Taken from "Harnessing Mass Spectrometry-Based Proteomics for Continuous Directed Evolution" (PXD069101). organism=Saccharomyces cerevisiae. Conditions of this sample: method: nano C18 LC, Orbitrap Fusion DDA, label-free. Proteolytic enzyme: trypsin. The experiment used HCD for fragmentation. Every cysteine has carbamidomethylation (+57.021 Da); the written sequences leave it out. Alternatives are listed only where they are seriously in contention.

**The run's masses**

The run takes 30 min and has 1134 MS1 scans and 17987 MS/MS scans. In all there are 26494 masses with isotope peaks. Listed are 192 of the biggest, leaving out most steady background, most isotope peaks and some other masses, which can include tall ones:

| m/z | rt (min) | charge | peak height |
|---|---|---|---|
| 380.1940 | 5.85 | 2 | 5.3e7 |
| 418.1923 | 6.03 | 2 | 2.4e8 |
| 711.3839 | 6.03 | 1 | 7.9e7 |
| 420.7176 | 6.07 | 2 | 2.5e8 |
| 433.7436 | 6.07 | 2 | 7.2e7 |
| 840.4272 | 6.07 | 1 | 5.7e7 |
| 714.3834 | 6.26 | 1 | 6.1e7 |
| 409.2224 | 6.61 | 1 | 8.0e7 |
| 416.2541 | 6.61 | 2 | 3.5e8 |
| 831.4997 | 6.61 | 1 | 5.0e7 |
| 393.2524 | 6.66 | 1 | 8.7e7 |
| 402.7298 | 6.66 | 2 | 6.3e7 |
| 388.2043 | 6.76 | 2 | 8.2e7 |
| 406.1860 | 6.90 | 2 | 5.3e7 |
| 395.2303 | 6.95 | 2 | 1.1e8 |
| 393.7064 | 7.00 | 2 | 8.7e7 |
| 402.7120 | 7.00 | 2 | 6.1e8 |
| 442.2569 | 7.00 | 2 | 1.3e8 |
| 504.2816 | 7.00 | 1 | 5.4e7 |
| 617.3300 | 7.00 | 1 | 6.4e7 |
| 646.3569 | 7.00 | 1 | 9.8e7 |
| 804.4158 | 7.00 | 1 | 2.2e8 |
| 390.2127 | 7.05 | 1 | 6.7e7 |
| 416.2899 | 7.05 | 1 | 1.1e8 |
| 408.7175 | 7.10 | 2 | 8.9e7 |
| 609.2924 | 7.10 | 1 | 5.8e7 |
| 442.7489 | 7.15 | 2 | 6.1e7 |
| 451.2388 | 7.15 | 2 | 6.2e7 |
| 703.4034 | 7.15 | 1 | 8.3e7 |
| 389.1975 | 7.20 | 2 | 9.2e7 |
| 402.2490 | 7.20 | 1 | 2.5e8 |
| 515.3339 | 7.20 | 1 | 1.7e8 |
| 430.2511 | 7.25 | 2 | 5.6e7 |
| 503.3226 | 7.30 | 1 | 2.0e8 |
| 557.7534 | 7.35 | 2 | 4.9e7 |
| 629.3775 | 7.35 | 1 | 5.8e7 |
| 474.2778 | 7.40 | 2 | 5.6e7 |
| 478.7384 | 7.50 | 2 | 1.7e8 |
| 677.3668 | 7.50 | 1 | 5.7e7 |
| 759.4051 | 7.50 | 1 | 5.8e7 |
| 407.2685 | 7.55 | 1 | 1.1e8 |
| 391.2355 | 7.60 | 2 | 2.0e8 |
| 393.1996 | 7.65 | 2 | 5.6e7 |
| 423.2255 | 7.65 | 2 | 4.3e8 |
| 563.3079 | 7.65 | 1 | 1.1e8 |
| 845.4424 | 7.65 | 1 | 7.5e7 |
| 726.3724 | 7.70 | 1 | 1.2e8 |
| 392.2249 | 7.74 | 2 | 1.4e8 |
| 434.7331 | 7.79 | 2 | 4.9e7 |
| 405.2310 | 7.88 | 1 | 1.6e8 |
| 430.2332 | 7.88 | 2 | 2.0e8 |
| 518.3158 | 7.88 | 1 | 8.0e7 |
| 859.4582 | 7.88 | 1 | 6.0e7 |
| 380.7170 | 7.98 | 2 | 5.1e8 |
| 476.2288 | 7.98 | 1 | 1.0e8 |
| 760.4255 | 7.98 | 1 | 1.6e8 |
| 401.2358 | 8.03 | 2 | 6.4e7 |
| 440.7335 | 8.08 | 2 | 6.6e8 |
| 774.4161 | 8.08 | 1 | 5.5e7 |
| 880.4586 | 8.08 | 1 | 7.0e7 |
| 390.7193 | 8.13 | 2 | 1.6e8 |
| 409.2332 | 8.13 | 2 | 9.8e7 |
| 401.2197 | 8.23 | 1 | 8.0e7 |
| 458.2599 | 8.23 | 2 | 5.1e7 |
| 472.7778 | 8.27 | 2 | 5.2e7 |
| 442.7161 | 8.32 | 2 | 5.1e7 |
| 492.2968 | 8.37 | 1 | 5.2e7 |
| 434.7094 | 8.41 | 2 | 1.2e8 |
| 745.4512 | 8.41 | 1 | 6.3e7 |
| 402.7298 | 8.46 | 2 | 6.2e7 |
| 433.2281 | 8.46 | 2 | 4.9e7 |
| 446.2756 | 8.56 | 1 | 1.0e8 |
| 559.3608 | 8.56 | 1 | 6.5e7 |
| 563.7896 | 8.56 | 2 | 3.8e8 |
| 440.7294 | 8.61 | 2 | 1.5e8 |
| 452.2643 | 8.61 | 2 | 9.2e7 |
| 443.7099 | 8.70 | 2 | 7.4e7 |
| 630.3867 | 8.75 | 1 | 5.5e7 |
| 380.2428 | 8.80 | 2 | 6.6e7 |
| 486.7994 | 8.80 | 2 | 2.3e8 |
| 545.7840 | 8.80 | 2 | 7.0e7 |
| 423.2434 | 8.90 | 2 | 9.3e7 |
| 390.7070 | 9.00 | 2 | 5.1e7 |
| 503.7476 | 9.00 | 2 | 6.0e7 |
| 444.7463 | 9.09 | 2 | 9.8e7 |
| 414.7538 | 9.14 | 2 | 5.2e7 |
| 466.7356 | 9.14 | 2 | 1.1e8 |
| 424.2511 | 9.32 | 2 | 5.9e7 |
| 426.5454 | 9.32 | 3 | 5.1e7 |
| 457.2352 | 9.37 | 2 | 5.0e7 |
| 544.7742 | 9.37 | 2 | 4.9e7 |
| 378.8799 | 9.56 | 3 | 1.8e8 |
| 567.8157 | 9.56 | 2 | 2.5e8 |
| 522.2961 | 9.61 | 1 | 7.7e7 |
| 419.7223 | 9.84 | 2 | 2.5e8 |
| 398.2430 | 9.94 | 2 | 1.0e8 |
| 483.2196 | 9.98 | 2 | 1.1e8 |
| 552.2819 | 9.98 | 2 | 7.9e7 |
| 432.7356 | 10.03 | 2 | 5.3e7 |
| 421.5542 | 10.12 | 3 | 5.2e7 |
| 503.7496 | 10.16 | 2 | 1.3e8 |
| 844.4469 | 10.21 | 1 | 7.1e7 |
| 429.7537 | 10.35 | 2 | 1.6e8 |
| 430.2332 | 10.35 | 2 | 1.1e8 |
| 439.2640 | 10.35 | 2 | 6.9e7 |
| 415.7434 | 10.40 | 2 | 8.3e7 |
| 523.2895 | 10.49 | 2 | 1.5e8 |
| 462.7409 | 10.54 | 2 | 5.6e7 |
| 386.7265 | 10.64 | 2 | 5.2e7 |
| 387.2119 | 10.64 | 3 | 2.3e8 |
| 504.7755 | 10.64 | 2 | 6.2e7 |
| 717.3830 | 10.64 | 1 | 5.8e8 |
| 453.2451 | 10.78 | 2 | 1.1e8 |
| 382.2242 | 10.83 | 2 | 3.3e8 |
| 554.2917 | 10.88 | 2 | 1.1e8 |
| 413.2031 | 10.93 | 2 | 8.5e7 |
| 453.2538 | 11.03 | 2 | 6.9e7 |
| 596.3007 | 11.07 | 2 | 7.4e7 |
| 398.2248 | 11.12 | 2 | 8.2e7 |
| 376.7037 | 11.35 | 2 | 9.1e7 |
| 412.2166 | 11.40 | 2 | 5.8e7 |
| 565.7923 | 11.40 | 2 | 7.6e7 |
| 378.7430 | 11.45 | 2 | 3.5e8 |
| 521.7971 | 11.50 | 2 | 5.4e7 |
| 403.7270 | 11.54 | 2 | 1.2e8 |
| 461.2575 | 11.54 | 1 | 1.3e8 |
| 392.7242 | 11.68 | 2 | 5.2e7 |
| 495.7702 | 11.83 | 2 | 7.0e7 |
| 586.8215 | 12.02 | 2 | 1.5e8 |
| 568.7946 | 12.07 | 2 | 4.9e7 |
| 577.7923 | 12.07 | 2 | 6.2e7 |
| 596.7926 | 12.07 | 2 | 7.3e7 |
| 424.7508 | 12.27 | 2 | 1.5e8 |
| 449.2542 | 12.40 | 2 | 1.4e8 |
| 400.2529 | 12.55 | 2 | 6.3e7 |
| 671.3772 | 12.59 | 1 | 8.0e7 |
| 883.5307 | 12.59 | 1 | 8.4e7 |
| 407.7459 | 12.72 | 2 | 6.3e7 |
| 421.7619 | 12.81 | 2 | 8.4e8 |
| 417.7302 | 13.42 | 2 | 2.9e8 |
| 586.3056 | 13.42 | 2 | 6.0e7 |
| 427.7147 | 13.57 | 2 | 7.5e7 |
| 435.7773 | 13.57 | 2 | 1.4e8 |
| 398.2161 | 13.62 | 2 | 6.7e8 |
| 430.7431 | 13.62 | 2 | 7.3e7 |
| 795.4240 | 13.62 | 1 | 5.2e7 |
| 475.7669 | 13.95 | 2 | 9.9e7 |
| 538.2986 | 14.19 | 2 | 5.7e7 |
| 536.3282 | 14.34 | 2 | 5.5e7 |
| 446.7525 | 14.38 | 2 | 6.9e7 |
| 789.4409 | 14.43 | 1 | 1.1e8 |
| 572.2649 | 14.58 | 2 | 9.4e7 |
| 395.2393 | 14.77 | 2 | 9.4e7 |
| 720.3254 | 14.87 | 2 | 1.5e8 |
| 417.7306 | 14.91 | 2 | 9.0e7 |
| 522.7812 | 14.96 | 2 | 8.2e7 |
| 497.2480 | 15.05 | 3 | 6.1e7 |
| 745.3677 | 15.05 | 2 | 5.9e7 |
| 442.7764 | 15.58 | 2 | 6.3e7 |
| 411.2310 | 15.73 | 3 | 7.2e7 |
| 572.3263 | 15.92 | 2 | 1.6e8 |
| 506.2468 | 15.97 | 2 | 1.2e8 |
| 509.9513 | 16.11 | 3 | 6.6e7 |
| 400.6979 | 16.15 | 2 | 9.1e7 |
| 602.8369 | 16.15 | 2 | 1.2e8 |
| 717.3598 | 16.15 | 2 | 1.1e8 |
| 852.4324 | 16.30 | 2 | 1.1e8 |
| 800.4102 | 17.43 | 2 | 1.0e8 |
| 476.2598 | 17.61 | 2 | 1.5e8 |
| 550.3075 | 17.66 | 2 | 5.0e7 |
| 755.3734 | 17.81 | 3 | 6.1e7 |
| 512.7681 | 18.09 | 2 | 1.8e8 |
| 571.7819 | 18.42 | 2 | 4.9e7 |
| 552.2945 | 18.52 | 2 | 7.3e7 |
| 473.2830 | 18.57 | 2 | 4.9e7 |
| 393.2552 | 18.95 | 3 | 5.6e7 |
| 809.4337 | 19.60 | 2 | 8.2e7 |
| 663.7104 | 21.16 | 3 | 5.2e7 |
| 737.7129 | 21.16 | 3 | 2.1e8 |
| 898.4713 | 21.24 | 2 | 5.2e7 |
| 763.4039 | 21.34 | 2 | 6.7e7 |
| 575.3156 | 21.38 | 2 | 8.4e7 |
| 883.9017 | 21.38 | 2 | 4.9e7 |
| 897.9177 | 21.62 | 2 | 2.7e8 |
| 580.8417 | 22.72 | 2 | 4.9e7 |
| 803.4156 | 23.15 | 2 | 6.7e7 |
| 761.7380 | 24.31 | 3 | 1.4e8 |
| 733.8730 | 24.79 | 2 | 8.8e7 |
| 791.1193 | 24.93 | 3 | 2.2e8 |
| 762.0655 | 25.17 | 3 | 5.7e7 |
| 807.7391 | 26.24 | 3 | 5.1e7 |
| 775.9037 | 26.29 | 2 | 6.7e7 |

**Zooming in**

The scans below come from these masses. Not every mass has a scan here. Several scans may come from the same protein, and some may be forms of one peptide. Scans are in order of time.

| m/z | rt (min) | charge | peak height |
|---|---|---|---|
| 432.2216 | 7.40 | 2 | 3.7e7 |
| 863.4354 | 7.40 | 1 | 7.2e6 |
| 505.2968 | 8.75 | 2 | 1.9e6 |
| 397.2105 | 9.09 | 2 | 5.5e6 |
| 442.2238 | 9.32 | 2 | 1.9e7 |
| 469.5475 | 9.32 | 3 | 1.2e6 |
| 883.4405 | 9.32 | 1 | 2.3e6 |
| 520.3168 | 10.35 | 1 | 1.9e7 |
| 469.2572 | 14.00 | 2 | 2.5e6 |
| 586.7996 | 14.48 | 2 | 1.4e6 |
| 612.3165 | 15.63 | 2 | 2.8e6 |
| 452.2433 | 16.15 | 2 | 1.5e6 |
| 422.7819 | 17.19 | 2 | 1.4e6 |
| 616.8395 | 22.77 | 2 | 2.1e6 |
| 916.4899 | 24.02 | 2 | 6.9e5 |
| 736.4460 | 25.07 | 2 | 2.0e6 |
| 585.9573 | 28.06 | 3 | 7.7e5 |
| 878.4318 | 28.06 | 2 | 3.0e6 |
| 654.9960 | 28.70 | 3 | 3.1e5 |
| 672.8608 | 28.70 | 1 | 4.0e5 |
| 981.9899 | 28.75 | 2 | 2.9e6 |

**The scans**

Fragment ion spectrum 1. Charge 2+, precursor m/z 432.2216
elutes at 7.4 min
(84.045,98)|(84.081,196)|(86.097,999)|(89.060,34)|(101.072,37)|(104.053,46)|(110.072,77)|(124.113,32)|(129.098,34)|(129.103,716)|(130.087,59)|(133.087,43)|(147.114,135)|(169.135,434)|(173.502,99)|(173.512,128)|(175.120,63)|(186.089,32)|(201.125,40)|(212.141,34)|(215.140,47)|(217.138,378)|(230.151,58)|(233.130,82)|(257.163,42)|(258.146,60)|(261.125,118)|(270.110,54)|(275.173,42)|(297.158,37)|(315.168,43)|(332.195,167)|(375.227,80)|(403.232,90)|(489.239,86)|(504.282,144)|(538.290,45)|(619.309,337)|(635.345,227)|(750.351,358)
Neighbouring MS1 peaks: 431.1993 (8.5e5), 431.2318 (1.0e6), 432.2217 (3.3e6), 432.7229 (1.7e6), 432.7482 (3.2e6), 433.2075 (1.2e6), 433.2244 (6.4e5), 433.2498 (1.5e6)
Peaks accounted for: [(147.11, "y1"), (275.17, "y2"), (332.20, "y3"), (403.23, "y4"), (504.28, "y5"), (619.31, "y6"), (750.35, "y7"), (129.10, "y1-H2O"), (130.09, "y1-NH3"), (257.16, "y2-H2O"), (258.15, "y2-NH3"), (315.17, "y3-NH3"), (217.14, "a2"), (186.09, "internal GQ"), (84.05, "Imm-Q-NH3"), (84.08, "Imm-K-NH3"), (86.10, "Imm-L/I"), (101.07, "Imm-Q"), (104.05, "Imm-M")]
Match: IMDTAGQK (99%)

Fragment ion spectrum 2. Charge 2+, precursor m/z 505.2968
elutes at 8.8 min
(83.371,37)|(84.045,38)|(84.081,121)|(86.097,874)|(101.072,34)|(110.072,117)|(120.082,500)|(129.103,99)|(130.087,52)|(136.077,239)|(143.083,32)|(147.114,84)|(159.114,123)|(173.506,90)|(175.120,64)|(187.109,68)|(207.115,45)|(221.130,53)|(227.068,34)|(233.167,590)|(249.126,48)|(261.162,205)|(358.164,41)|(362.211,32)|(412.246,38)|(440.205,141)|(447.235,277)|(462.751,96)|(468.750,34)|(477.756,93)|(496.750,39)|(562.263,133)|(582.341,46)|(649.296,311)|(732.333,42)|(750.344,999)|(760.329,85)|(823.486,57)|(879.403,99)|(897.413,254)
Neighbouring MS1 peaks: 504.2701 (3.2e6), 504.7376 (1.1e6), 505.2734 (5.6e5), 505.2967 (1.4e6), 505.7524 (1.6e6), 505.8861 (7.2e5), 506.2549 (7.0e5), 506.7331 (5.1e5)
Peaks accounted for: [(147.11, "y1"), (582.34, "y5"), (823.49, "y7"), (412.25, "y7^2+"), (187.11, "b2"), (129.10, "y1-H2O"), (130.09, "y1-NH3"), (159.11, "a2"), (84.05, "Imm-Q-NH3"), (84.08, "Imm-K-NH3"), (86.10, "Imm-L/I"), (101.07, "Imm-Q"), (110.07, "Imm-H")]
Match: SVLQHQIGK (90%)
Probably mixed in: IFTSDSANR/2 at m/z 505.75, with y1 175.12, b2 261.16, b3 362.21, y4 447.24, y5 562.26, y6 649.30, y7 750.34, y8 897.41

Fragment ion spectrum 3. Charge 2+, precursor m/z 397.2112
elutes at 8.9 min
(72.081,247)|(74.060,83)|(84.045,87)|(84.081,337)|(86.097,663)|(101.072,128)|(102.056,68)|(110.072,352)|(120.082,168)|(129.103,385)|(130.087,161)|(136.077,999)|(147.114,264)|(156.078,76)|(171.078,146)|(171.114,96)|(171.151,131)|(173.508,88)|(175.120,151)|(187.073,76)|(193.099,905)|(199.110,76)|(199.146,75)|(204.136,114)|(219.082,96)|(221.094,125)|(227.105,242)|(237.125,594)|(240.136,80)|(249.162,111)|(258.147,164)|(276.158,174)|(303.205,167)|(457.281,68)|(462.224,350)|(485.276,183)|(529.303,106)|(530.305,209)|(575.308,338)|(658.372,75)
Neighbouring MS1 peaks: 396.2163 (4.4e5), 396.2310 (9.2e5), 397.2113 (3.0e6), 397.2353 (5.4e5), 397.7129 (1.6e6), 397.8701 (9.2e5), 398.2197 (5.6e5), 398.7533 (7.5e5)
Peaks accounted for: [(147.11, "y1"), (204.14, "y2"), (303.21, "y3"), (529.30, "y5"), (129.10, "y1-H2O"), (130.09, "y1-NH3"), (74.06, "a1"), (237.13, "a2"), (72.08, "Imm-V"), (84.05, "Imm-E-H2O"), (84.08, "Imm-K-NH3"), (102.06, "Imm-E"), (136.08, "Imm-Y")]
Match: TYPEVGK (95%)

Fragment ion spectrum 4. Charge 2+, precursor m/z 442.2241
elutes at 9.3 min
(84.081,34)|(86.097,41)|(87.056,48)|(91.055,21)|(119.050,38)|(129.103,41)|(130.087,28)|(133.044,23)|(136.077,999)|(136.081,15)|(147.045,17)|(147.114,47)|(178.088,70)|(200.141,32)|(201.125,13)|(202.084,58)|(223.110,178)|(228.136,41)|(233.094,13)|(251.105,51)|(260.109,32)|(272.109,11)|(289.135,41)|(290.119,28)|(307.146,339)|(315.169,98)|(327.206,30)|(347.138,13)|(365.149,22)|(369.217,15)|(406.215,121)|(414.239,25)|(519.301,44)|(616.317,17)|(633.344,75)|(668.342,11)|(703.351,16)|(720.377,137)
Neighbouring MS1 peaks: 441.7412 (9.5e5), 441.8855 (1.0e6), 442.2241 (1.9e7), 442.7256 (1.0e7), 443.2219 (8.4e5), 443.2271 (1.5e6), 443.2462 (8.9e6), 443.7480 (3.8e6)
Peaks accounted for: [(147.11, "y1"), (307.15, "y2"), (406.22, "y3"), (519.30, "y4"), (633.34, "y5"), (720.38, "y6"), (251.11, "b2"), (365.15, "b3"), (129.10, "y1-H2O"), (130.09, "y1-NH3"), (289.14, "y2-H2O"), (290.12, "y2-NH3"), (616.32, "y5-NH3"), (703.35, "y6-NH3"), (233.09, "b2-H2O"), (347.14, "b3-H2O"), (223.11, "a2"), (200.14, "internal NL-CO"), (202.08, "internal SN"), (228.14, "internal NL"), (260.11, "internal VC"), (315.17, "internal SNL"), (327.21, "internal NLV"), (414.24, "internal SNLV"), (84.08, "Imm-K-NH3"), (86.10, "Imm-L/I"), (87.06, "Imm-N"), (133.04, "Imm-C(cam)"), (136.08, "Imm-Y")]
Match: YSNLVCK (99%)

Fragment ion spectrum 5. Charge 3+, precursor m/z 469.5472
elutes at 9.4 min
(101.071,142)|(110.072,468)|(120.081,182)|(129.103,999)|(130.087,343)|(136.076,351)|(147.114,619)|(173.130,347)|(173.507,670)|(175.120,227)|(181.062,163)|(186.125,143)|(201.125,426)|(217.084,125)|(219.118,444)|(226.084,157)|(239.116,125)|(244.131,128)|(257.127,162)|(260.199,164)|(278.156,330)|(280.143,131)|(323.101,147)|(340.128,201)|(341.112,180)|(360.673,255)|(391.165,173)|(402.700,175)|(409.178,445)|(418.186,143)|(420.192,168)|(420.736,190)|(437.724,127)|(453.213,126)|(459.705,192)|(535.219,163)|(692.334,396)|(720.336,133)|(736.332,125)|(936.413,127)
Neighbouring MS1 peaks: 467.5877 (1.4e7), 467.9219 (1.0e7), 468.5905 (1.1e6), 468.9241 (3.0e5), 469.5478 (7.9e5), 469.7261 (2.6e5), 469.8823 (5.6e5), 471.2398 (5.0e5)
Peaks accounted for: [(257.13, "y2"), (420.19, "y3"), (535.22, "y4"), (720.34, "y6"), (360.67, "y6^2+"), (418.19, "y7^2+"), (936.41, "y8"), (239.12, "y2-H2O"), (409.18, "y7-H2O^2+"), (459.71, "y8-H2O^2+"), (226.08, "b2-NH3"), (340.13, "b3-H2O"), (341.11, "b3-NH3"), (453.21, "b4-H2O"), (101.07, "a1"), (110.07, "Imm-H"), (136.08, "Imm-Y")]
Match: QNDITDGKDYHT (99%)

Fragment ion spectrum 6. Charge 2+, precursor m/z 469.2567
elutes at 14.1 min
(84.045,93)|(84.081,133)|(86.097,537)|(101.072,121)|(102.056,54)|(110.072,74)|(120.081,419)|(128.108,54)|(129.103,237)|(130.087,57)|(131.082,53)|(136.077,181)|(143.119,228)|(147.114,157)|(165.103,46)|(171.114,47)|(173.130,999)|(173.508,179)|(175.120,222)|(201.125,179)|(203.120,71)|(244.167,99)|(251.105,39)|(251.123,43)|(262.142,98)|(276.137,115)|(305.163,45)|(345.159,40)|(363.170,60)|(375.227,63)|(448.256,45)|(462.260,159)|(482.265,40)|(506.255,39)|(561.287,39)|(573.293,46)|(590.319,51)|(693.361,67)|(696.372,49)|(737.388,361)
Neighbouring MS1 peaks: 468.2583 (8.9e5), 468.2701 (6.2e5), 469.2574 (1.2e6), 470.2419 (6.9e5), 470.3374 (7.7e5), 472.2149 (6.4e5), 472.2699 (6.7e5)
Peaks accounted for: [(147.11, "y1"), (262.14, "y2"), (375.23, "y3"), (462.26, "y4"), (590.32, "y5"), (737.39, "y6"), (201.13, "b2"), (129.10, "y1-H2O"), (130.09, "y1-NH3"), (573.29, "y5-NH3"), (173.13, "a2"), (276.14, "internal FQ"), (345.16, "internal FQS-H2O"), (363.17, "internal FQS"), (84.05, "Imm-Q-NH3"), (84.08, "Imm-K-NH3"), (86.10, "Imm-L/I"), (101.07, "Imm-Q"), (120.08, "Imm-F")]
Match: TVFQSLDK (99%)

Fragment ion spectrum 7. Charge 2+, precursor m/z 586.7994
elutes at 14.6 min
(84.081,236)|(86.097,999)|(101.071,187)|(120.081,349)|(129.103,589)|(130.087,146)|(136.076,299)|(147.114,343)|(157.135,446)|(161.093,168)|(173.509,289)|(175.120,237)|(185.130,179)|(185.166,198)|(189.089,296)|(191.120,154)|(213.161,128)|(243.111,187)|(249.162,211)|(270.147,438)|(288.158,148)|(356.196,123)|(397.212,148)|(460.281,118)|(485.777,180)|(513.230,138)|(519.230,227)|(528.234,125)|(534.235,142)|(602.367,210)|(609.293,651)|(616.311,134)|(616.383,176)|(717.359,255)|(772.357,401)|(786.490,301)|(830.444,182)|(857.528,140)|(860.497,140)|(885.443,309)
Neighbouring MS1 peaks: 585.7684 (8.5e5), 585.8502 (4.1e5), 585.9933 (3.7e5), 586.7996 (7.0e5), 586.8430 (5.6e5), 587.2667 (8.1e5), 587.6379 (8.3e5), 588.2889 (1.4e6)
Peaks accounted for: [(147.11, "y1"), (397.21, "y3"), (609.29, "y5"), (772.36, "y6"), (885.44, "y7"), (189.09, "b2"), (288.16, "b3"), (129.10, "y1-H2O"), (130.09, "y1-NH3"), (270.15, "b3-H2O"), (161.09, "a2"), (185.17, "internal VL-CO"), (213.16, "internal VL"), (84.08, "Imm-K-NH3"), (86.10, "Imm-L/I"), (136.08, "Imm-Y")]
Match: TSVLYPDSYK (99%)

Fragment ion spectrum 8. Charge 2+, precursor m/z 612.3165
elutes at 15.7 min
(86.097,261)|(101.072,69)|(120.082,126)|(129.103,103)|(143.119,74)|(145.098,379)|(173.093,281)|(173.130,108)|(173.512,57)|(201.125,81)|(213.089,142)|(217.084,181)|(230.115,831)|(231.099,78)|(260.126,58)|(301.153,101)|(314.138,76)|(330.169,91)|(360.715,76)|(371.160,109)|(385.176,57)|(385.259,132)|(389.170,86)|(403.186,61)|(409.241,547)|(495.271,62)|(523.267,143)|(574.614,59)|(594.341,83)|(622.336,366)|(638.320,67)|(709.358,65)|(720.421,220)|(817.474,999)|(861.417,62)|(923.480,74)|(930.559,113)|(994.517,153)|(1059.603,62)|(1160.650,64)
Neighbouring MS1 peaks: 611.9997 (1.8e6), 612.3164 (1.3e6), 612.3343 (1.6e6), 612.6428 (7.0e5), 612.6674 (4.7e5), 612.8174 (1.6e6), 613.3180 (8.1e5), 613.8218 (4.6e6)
Peaks accounted for: [(230.12, "y2"), (301.15, "y3"), (201.13, "b2"), (523.27, "b5"), (622.34, "b6"), (923.48, "b9"), (994.52, "b10"), (213.09, "y2-NH3"), (173.13, "a2"), (495.27, "a5"), (594.34, "a6"), (86.10, "Imm-L/I"), (101.07, "Imm-Q"), (120.08, "Imm-F")]
Match: SIQGHVPGFAPN (85%)

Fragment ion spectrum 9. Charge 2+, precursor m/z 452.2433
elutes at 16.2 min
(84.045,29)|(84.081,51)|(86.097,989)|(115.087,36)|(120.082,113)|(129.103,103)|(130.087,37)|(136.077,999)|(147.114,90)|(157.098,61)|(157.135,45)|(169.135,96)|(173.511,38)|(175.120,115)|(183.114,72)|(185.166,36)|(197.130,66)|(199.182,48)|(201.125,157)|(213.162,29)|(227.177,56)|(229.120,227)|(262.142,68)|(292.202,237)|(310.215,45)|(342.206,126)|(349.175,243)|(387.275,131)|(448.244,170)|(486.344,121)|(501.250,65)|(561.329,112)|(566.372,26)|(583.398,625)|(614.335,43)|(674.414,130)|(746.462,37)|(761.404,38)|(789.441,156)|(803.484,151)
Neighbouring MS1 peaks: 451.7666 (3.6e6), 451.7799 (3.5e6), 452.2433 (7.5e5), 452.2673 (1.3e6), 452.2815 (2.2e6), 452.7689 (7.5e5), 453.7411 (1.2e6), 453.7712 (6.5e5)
Peaks accounted for: [(175.12, "y1"), (501.25, "y3"), (614.34, "y4"), (761.40, "y5"), (115.09, "a2"), (86.10, "Imm-L/I"), (120.08, "Imm-F"), (136.08, "Imm-Y")]
Match: AAFIYYR (98%)

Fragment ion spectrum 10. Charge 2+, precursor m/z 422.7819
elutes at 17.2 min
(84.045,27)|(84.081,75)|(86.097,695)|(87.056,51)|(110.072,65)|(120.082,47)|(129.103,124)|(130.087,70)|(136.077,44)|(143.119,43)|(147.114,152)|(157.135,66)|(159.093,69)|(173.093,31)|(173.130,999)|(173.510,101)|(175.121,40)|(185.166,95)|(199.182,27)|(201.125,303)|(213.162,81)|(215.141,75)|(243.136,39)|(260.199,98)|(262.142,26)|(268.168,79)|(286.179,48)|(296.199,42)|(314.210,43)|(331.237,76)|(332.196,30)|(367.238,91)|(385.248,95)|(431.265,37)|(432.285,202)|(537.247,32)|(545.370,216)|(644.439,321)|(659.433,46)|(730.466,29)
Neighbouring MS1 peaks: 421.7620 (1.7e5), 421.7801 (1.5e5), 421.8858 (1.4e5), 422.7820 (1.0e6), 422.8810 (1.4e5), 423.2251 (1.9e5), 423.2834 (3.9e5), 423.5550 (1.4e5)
Peaks accounted for: [(147.11, "y1"), (260.20, "y2"), (331.24, "y3"), (432.29, "y4"), (545.37, "y5"), (644.44, "y6"), (201.13, "b2"), (129.10, "y1-H2O"), (130.09, "y1-NH3"), (314.21, "y3-NH3"), (173.13, "a2"), (173.09, "internal TA"), (185.17, "internal LV-CO"), (213.16, "internal LV"), (215.14, "internal IT"), (268.17, "internal ITA-H2O"), (286.18, "internal ITA"), (385.25, "internal VITA"), (84.08, "Imm-K-NH3"), (86.10, "Imm-L/I")]
Match: SLVITALK (99%)

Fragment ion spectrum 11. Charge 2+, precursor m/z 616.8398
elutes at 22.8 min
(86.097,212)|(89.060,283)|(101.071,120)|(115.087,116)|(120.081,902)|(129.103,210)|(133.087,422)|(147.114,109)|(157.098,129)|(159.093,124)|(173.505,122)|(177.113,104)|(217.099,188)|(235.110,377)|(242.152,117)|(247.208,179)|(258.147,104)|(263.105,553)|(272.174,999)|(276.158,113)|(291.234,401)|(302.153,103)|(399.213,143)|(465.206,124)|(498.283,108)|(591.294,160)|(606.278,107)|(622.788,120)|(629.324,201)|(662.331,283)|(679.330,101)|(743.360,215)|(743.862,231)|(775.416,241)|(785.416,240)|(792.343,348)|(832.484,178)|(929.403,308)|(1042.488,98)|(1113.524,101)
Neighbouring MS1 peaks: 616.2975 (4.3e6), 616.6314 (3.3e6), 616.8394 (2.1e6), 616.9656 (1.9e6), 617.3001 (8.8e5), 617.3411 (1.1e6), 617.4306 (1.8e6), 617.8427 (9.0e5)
Peaks accounted for: [(272.17, "y2"), (591.29, "y5"), (662.33, "y6"), (775.42, "y7"), (157.10, "b2"), (129.10, "a2"), (242.15, "internal IAG"), (86.10, "Imm-L/I"), (120.08, "Imm-F")]
Match: GVSTLIAGFDPR (80%)

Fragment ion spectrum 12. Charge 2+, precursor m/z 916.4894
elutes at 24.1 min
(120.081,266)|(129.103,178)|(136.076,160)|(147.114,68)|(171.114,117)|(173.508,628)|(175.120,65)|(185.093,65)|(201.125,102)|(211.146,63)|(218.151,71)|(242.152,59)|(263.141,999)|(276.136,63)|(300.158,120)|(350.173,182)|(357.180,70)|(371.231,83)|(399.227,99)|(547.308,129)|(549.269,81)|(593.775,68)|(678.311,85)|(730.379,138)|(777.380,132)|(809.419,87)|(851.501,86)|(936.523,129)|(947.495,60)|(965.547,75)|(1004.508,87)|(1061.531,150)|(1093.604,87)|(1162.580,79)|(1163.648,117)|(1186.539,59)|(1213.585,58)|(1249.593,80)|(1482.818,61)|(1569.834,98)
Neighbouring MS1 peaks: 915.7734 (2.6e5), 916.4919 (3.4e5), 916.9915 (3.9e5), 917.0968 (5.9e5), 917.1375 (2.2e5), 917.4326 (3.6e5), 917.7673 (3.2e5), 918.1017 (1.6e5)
Peaks accounted for: [(263.14, "y2"), (350.17, "y3"), (171.11, "b2"), (300.16, "b3"), (399.23, "b4"), (851.50, "b8"), (965.55, "b9"), (1093.60, "b10"), (547.31, "b10^2+"), (1482.82, "b13"), (1569.83, "b14"), (371.23, "a4"), (185.09, "internal SP"), (242.15, "internal QI"), (120.08, "Imm-F")]
Match: VAEVKPQVNQIEFSPF (99%)

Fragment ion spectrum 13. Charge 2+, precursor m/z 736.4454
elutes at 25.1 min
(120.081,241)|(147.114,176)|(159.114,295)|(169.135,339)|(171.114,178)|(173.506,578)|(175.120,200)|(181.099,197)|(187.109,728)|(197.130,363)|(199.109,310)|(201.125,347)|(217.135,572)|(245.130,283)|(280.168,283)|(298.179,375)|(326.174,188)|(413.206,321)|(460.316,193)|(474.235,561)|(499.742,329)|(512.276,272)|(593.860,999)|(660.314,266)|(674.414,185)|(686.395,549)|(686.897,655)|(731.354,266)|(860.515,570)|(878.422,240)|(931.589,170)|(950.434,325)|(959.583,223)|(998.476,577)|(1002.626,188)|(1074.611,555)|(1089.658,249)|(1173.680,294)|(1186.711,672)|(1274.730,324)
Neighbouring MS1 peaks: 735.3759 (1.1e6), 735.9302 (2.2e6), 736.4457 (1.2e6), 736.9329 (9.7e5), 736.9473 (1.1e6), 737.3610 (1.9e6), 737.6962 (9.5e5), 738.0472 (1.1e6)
Peaks accounted for: [(147.11, "y1"), (931.59, "y9"), (1002.63, "y10"), (1089.66, "y11"), (1186.71, "y12"), (593.86, "y12^2+"), (187.11, "b2"), (159.11, "a2")]
Match: SVVPSASSLVITALK (90%)

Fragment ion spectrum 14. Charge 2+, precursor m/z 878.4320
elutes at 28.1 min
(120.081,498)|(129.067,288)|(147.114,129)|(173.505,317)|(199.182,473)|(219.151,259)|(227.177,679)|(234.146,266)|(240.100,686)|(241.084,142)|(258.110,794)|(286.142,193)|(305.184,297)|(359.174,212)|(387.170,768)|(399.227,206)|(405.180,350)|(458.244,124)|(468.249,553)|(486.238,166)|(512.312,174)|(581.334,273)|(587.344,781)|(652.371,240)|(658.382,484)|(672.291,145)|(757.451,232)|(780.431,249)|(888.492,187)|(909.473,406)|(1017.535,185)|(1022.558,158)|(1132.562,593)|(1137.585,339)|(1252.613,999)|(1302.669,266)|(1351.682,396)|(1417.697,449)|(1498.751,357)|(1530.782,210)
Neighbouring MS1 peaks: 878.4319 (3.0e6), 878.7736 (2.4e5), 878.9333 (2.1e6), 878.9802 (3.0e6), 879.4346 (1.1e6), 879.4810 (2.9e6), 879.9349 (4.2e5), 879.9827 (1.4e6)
Peaks accounted for: [(147.11, "y1"), (234.15, "y2"), (305.18, "y3"), (468.25, "y4"), (581.33, "y5"), (652.37, "y6"), (780.43, "y7"), (909.47, "y8"), (1022.56, "y9"), (1137.59, "y10"), (1252.61, "y11"), (1351.68, "y12"), (1498.75, "y13"), (258.11, "b2"), (405.18, "b3"), (240.10, "b2-H2O"), (241.08, "b2-NH3"), (387.17, "b3-H2O"), (486.24, "b4-H2O"), (120.08, "Imm-F")]
Match: EQFVDDLEQALYASK (99%)

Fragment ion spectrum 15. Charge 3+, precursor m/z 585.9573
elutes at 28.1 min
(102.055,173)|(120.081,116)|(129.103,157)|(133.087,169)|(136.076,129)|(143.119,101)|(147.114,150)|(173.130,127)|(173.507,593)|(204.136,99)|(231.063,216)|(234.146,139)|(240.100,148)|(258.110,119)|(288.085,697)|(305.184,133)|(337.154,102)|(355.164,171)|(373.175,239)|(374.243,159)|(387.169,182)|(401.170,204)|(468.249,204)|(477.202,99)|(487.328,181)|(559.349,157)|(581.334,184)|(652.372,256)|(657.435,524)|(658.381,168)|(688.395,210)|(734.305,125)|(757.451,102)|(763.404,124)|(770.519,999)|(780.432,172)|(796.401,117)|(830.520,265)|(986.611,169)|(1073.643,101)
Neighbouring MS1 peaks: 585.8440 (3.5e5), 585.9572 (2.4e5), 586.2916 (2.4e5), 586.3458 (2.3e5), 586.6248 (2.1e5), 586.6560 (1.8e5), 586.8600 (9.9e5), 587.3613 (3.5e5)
Same neutral mass as scan 14, in a different charge state and at about the same time. The peaks in common include that scan's b2, y1, y2, y3, y4, y5, y6 and y7.
Peaks accounted for: [(147.11, "y1"), (234.15, "y2"), (305.18, "y3"), (468.25, "y4"), (581.33, "y5"), (652.37, "y6"), (780.43, "y7"), (258.11, "b2"), (734.31, "b6"), (129.10, "y1-H2O"), (763.40, "y7-NH3"), (240.10, "b2-H2O"), (387.17, "b3-H2O"), (102.06, "a1"), (477.20, "internal FVDD"), (120.08, "Imm-F"), (136.08, "Imm-Y")]
Match: EQFVDDLEQALYASK (99%)
Probably mixed in: DDGILAVLNIK/2 at m/z 585.84, with b2 231.06, b3 288.09, y3 374.24, b4 401.17, y4 487.33, y6 657.44, y7 770.52

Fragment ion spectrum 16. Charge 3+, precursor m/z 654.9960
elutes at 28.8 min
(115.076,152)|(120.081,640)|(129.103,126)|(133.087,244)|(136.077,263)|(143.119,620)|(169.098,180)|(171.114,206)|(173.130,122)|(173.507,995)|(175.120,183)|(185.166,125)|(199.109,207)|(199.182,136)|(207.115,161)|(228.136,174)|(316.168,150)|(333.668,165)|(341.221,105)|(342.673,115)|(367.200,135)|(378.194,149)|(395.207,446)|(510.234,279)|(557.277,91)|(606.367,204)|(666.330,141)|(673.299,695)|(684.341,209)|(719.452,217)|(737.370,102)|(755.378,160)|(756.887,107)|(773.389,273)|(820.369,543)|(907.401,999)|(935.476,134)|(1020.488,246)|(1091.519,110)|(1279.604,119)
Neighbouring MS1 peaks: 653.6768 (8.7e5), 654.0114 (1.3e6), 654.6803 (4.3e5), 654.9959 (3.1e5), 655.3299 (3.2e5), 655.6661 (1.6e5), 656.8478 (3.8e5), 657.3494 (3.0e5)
Peaks accounted for: [(175.12, "y1"), (395.21, "y3"), (510.23, "y4"), (673.30, "y5"), (820.37, "y6"), (907.40, "y7"), (1020.49, "y8"), (1091.52, "y9"), (1279.60, "y11"), (171.11, "b2"), (143.12, "a2"), (169.10, "internal PA"), (199.11, "internal PT"), (316.17, "internal PAF"), (367.20, "internal PTPA"), (120.08, "Imm-F"), (136.08, "Imm-Y")]
Match: GIPTPAFSTALSFYDGYR (99%)

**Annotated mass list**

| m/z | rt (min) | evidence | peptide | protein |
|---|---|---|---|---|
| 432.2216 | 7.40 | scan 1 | IMDTAGQK | GND1 (or a close relative) |
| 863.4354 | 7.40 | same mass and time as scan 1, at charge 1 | IMDTAGQK | GND1 (or a close relative) |
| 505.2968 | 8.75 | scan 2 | SVLQHQIGK | STR3 |
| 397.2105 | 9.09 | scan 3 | TYPEVGK | YDL124W |
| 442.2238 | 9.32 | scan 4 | YSNLVCK | RPS18A |
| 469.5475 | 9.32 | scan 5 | QNDITDGKDYHT | RPS18A |
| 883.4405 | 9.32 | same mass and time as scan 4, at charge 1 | YSNLVCK | RPS18A |
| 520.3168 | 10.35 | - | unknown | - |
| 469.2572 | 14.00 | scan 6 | TVFQSLDK | STR3 |
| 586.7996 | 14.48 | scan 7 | TSVLYPDSYK | AMS1 |
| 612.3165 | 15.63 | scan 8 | SIQGHVPGFAPN | ADE3 |
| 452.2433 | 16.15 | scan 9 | AAFIYYR | UGA1 |
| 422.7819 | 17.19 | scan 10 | SLVITALK | RPL12A |
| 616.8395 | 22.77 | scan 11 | GVSTLIAGFDPR (uncertain) | PRE6, if the peptide is right |
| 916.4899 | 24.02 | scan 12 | VAEVKPQVNQIEFSPF | YDL124W |
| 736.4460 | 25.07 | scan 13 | SVVPSASSLVITALK | RPL12A |
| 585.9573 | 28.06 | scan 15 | EQFVDDLEQALYASK | GND1 |
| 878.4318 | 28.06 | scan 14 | EQFVDDLEQALYASK | GND1 |
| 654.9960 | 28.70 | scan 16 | GIPTPAFSTALSFYDGYR | GND1 |
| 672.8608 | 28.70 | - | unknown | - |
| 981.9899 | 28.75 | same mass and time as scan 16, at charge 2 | GIPTPAFSTALSFYDGYR | GND1 |

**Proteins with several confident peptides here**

- Scans 1, 14, 15 and 16: 3 peptides of 6-phosphogluconate dehydrogenase, decarboxylating 1 (GND1, P38720). These scans cover residues 252-259, 316-330 and 416-433 of its 489 residues. 1 of the peptides could also come from a close relative.
- Scans 2 and 6: 2 peptides of Cystathionine beta-lyase (STR3, P53101). These scans cover residues 56-64 and 141-148 of its 465 residues.
- Scans 3 and 12: 2 peptides of NADPH-dependent alpha-keto amide reductase (YDL124W, Q07551). These scans cover residues 66-72 and 170-185 of its 312 residues.
- Scans 4 and 5: 2 peptides of Small ribosomal subunit protein uS13A (RPS18A, P0CX55). These scans cover residues 42-48 and 89-100 of its 146 residues.
- Scans 10 and 13: 2 peptides of Large ribosomal subunit protein uL11A (RPL12A, P0CX53). These scans cover residues 72-86 of its 165 residues.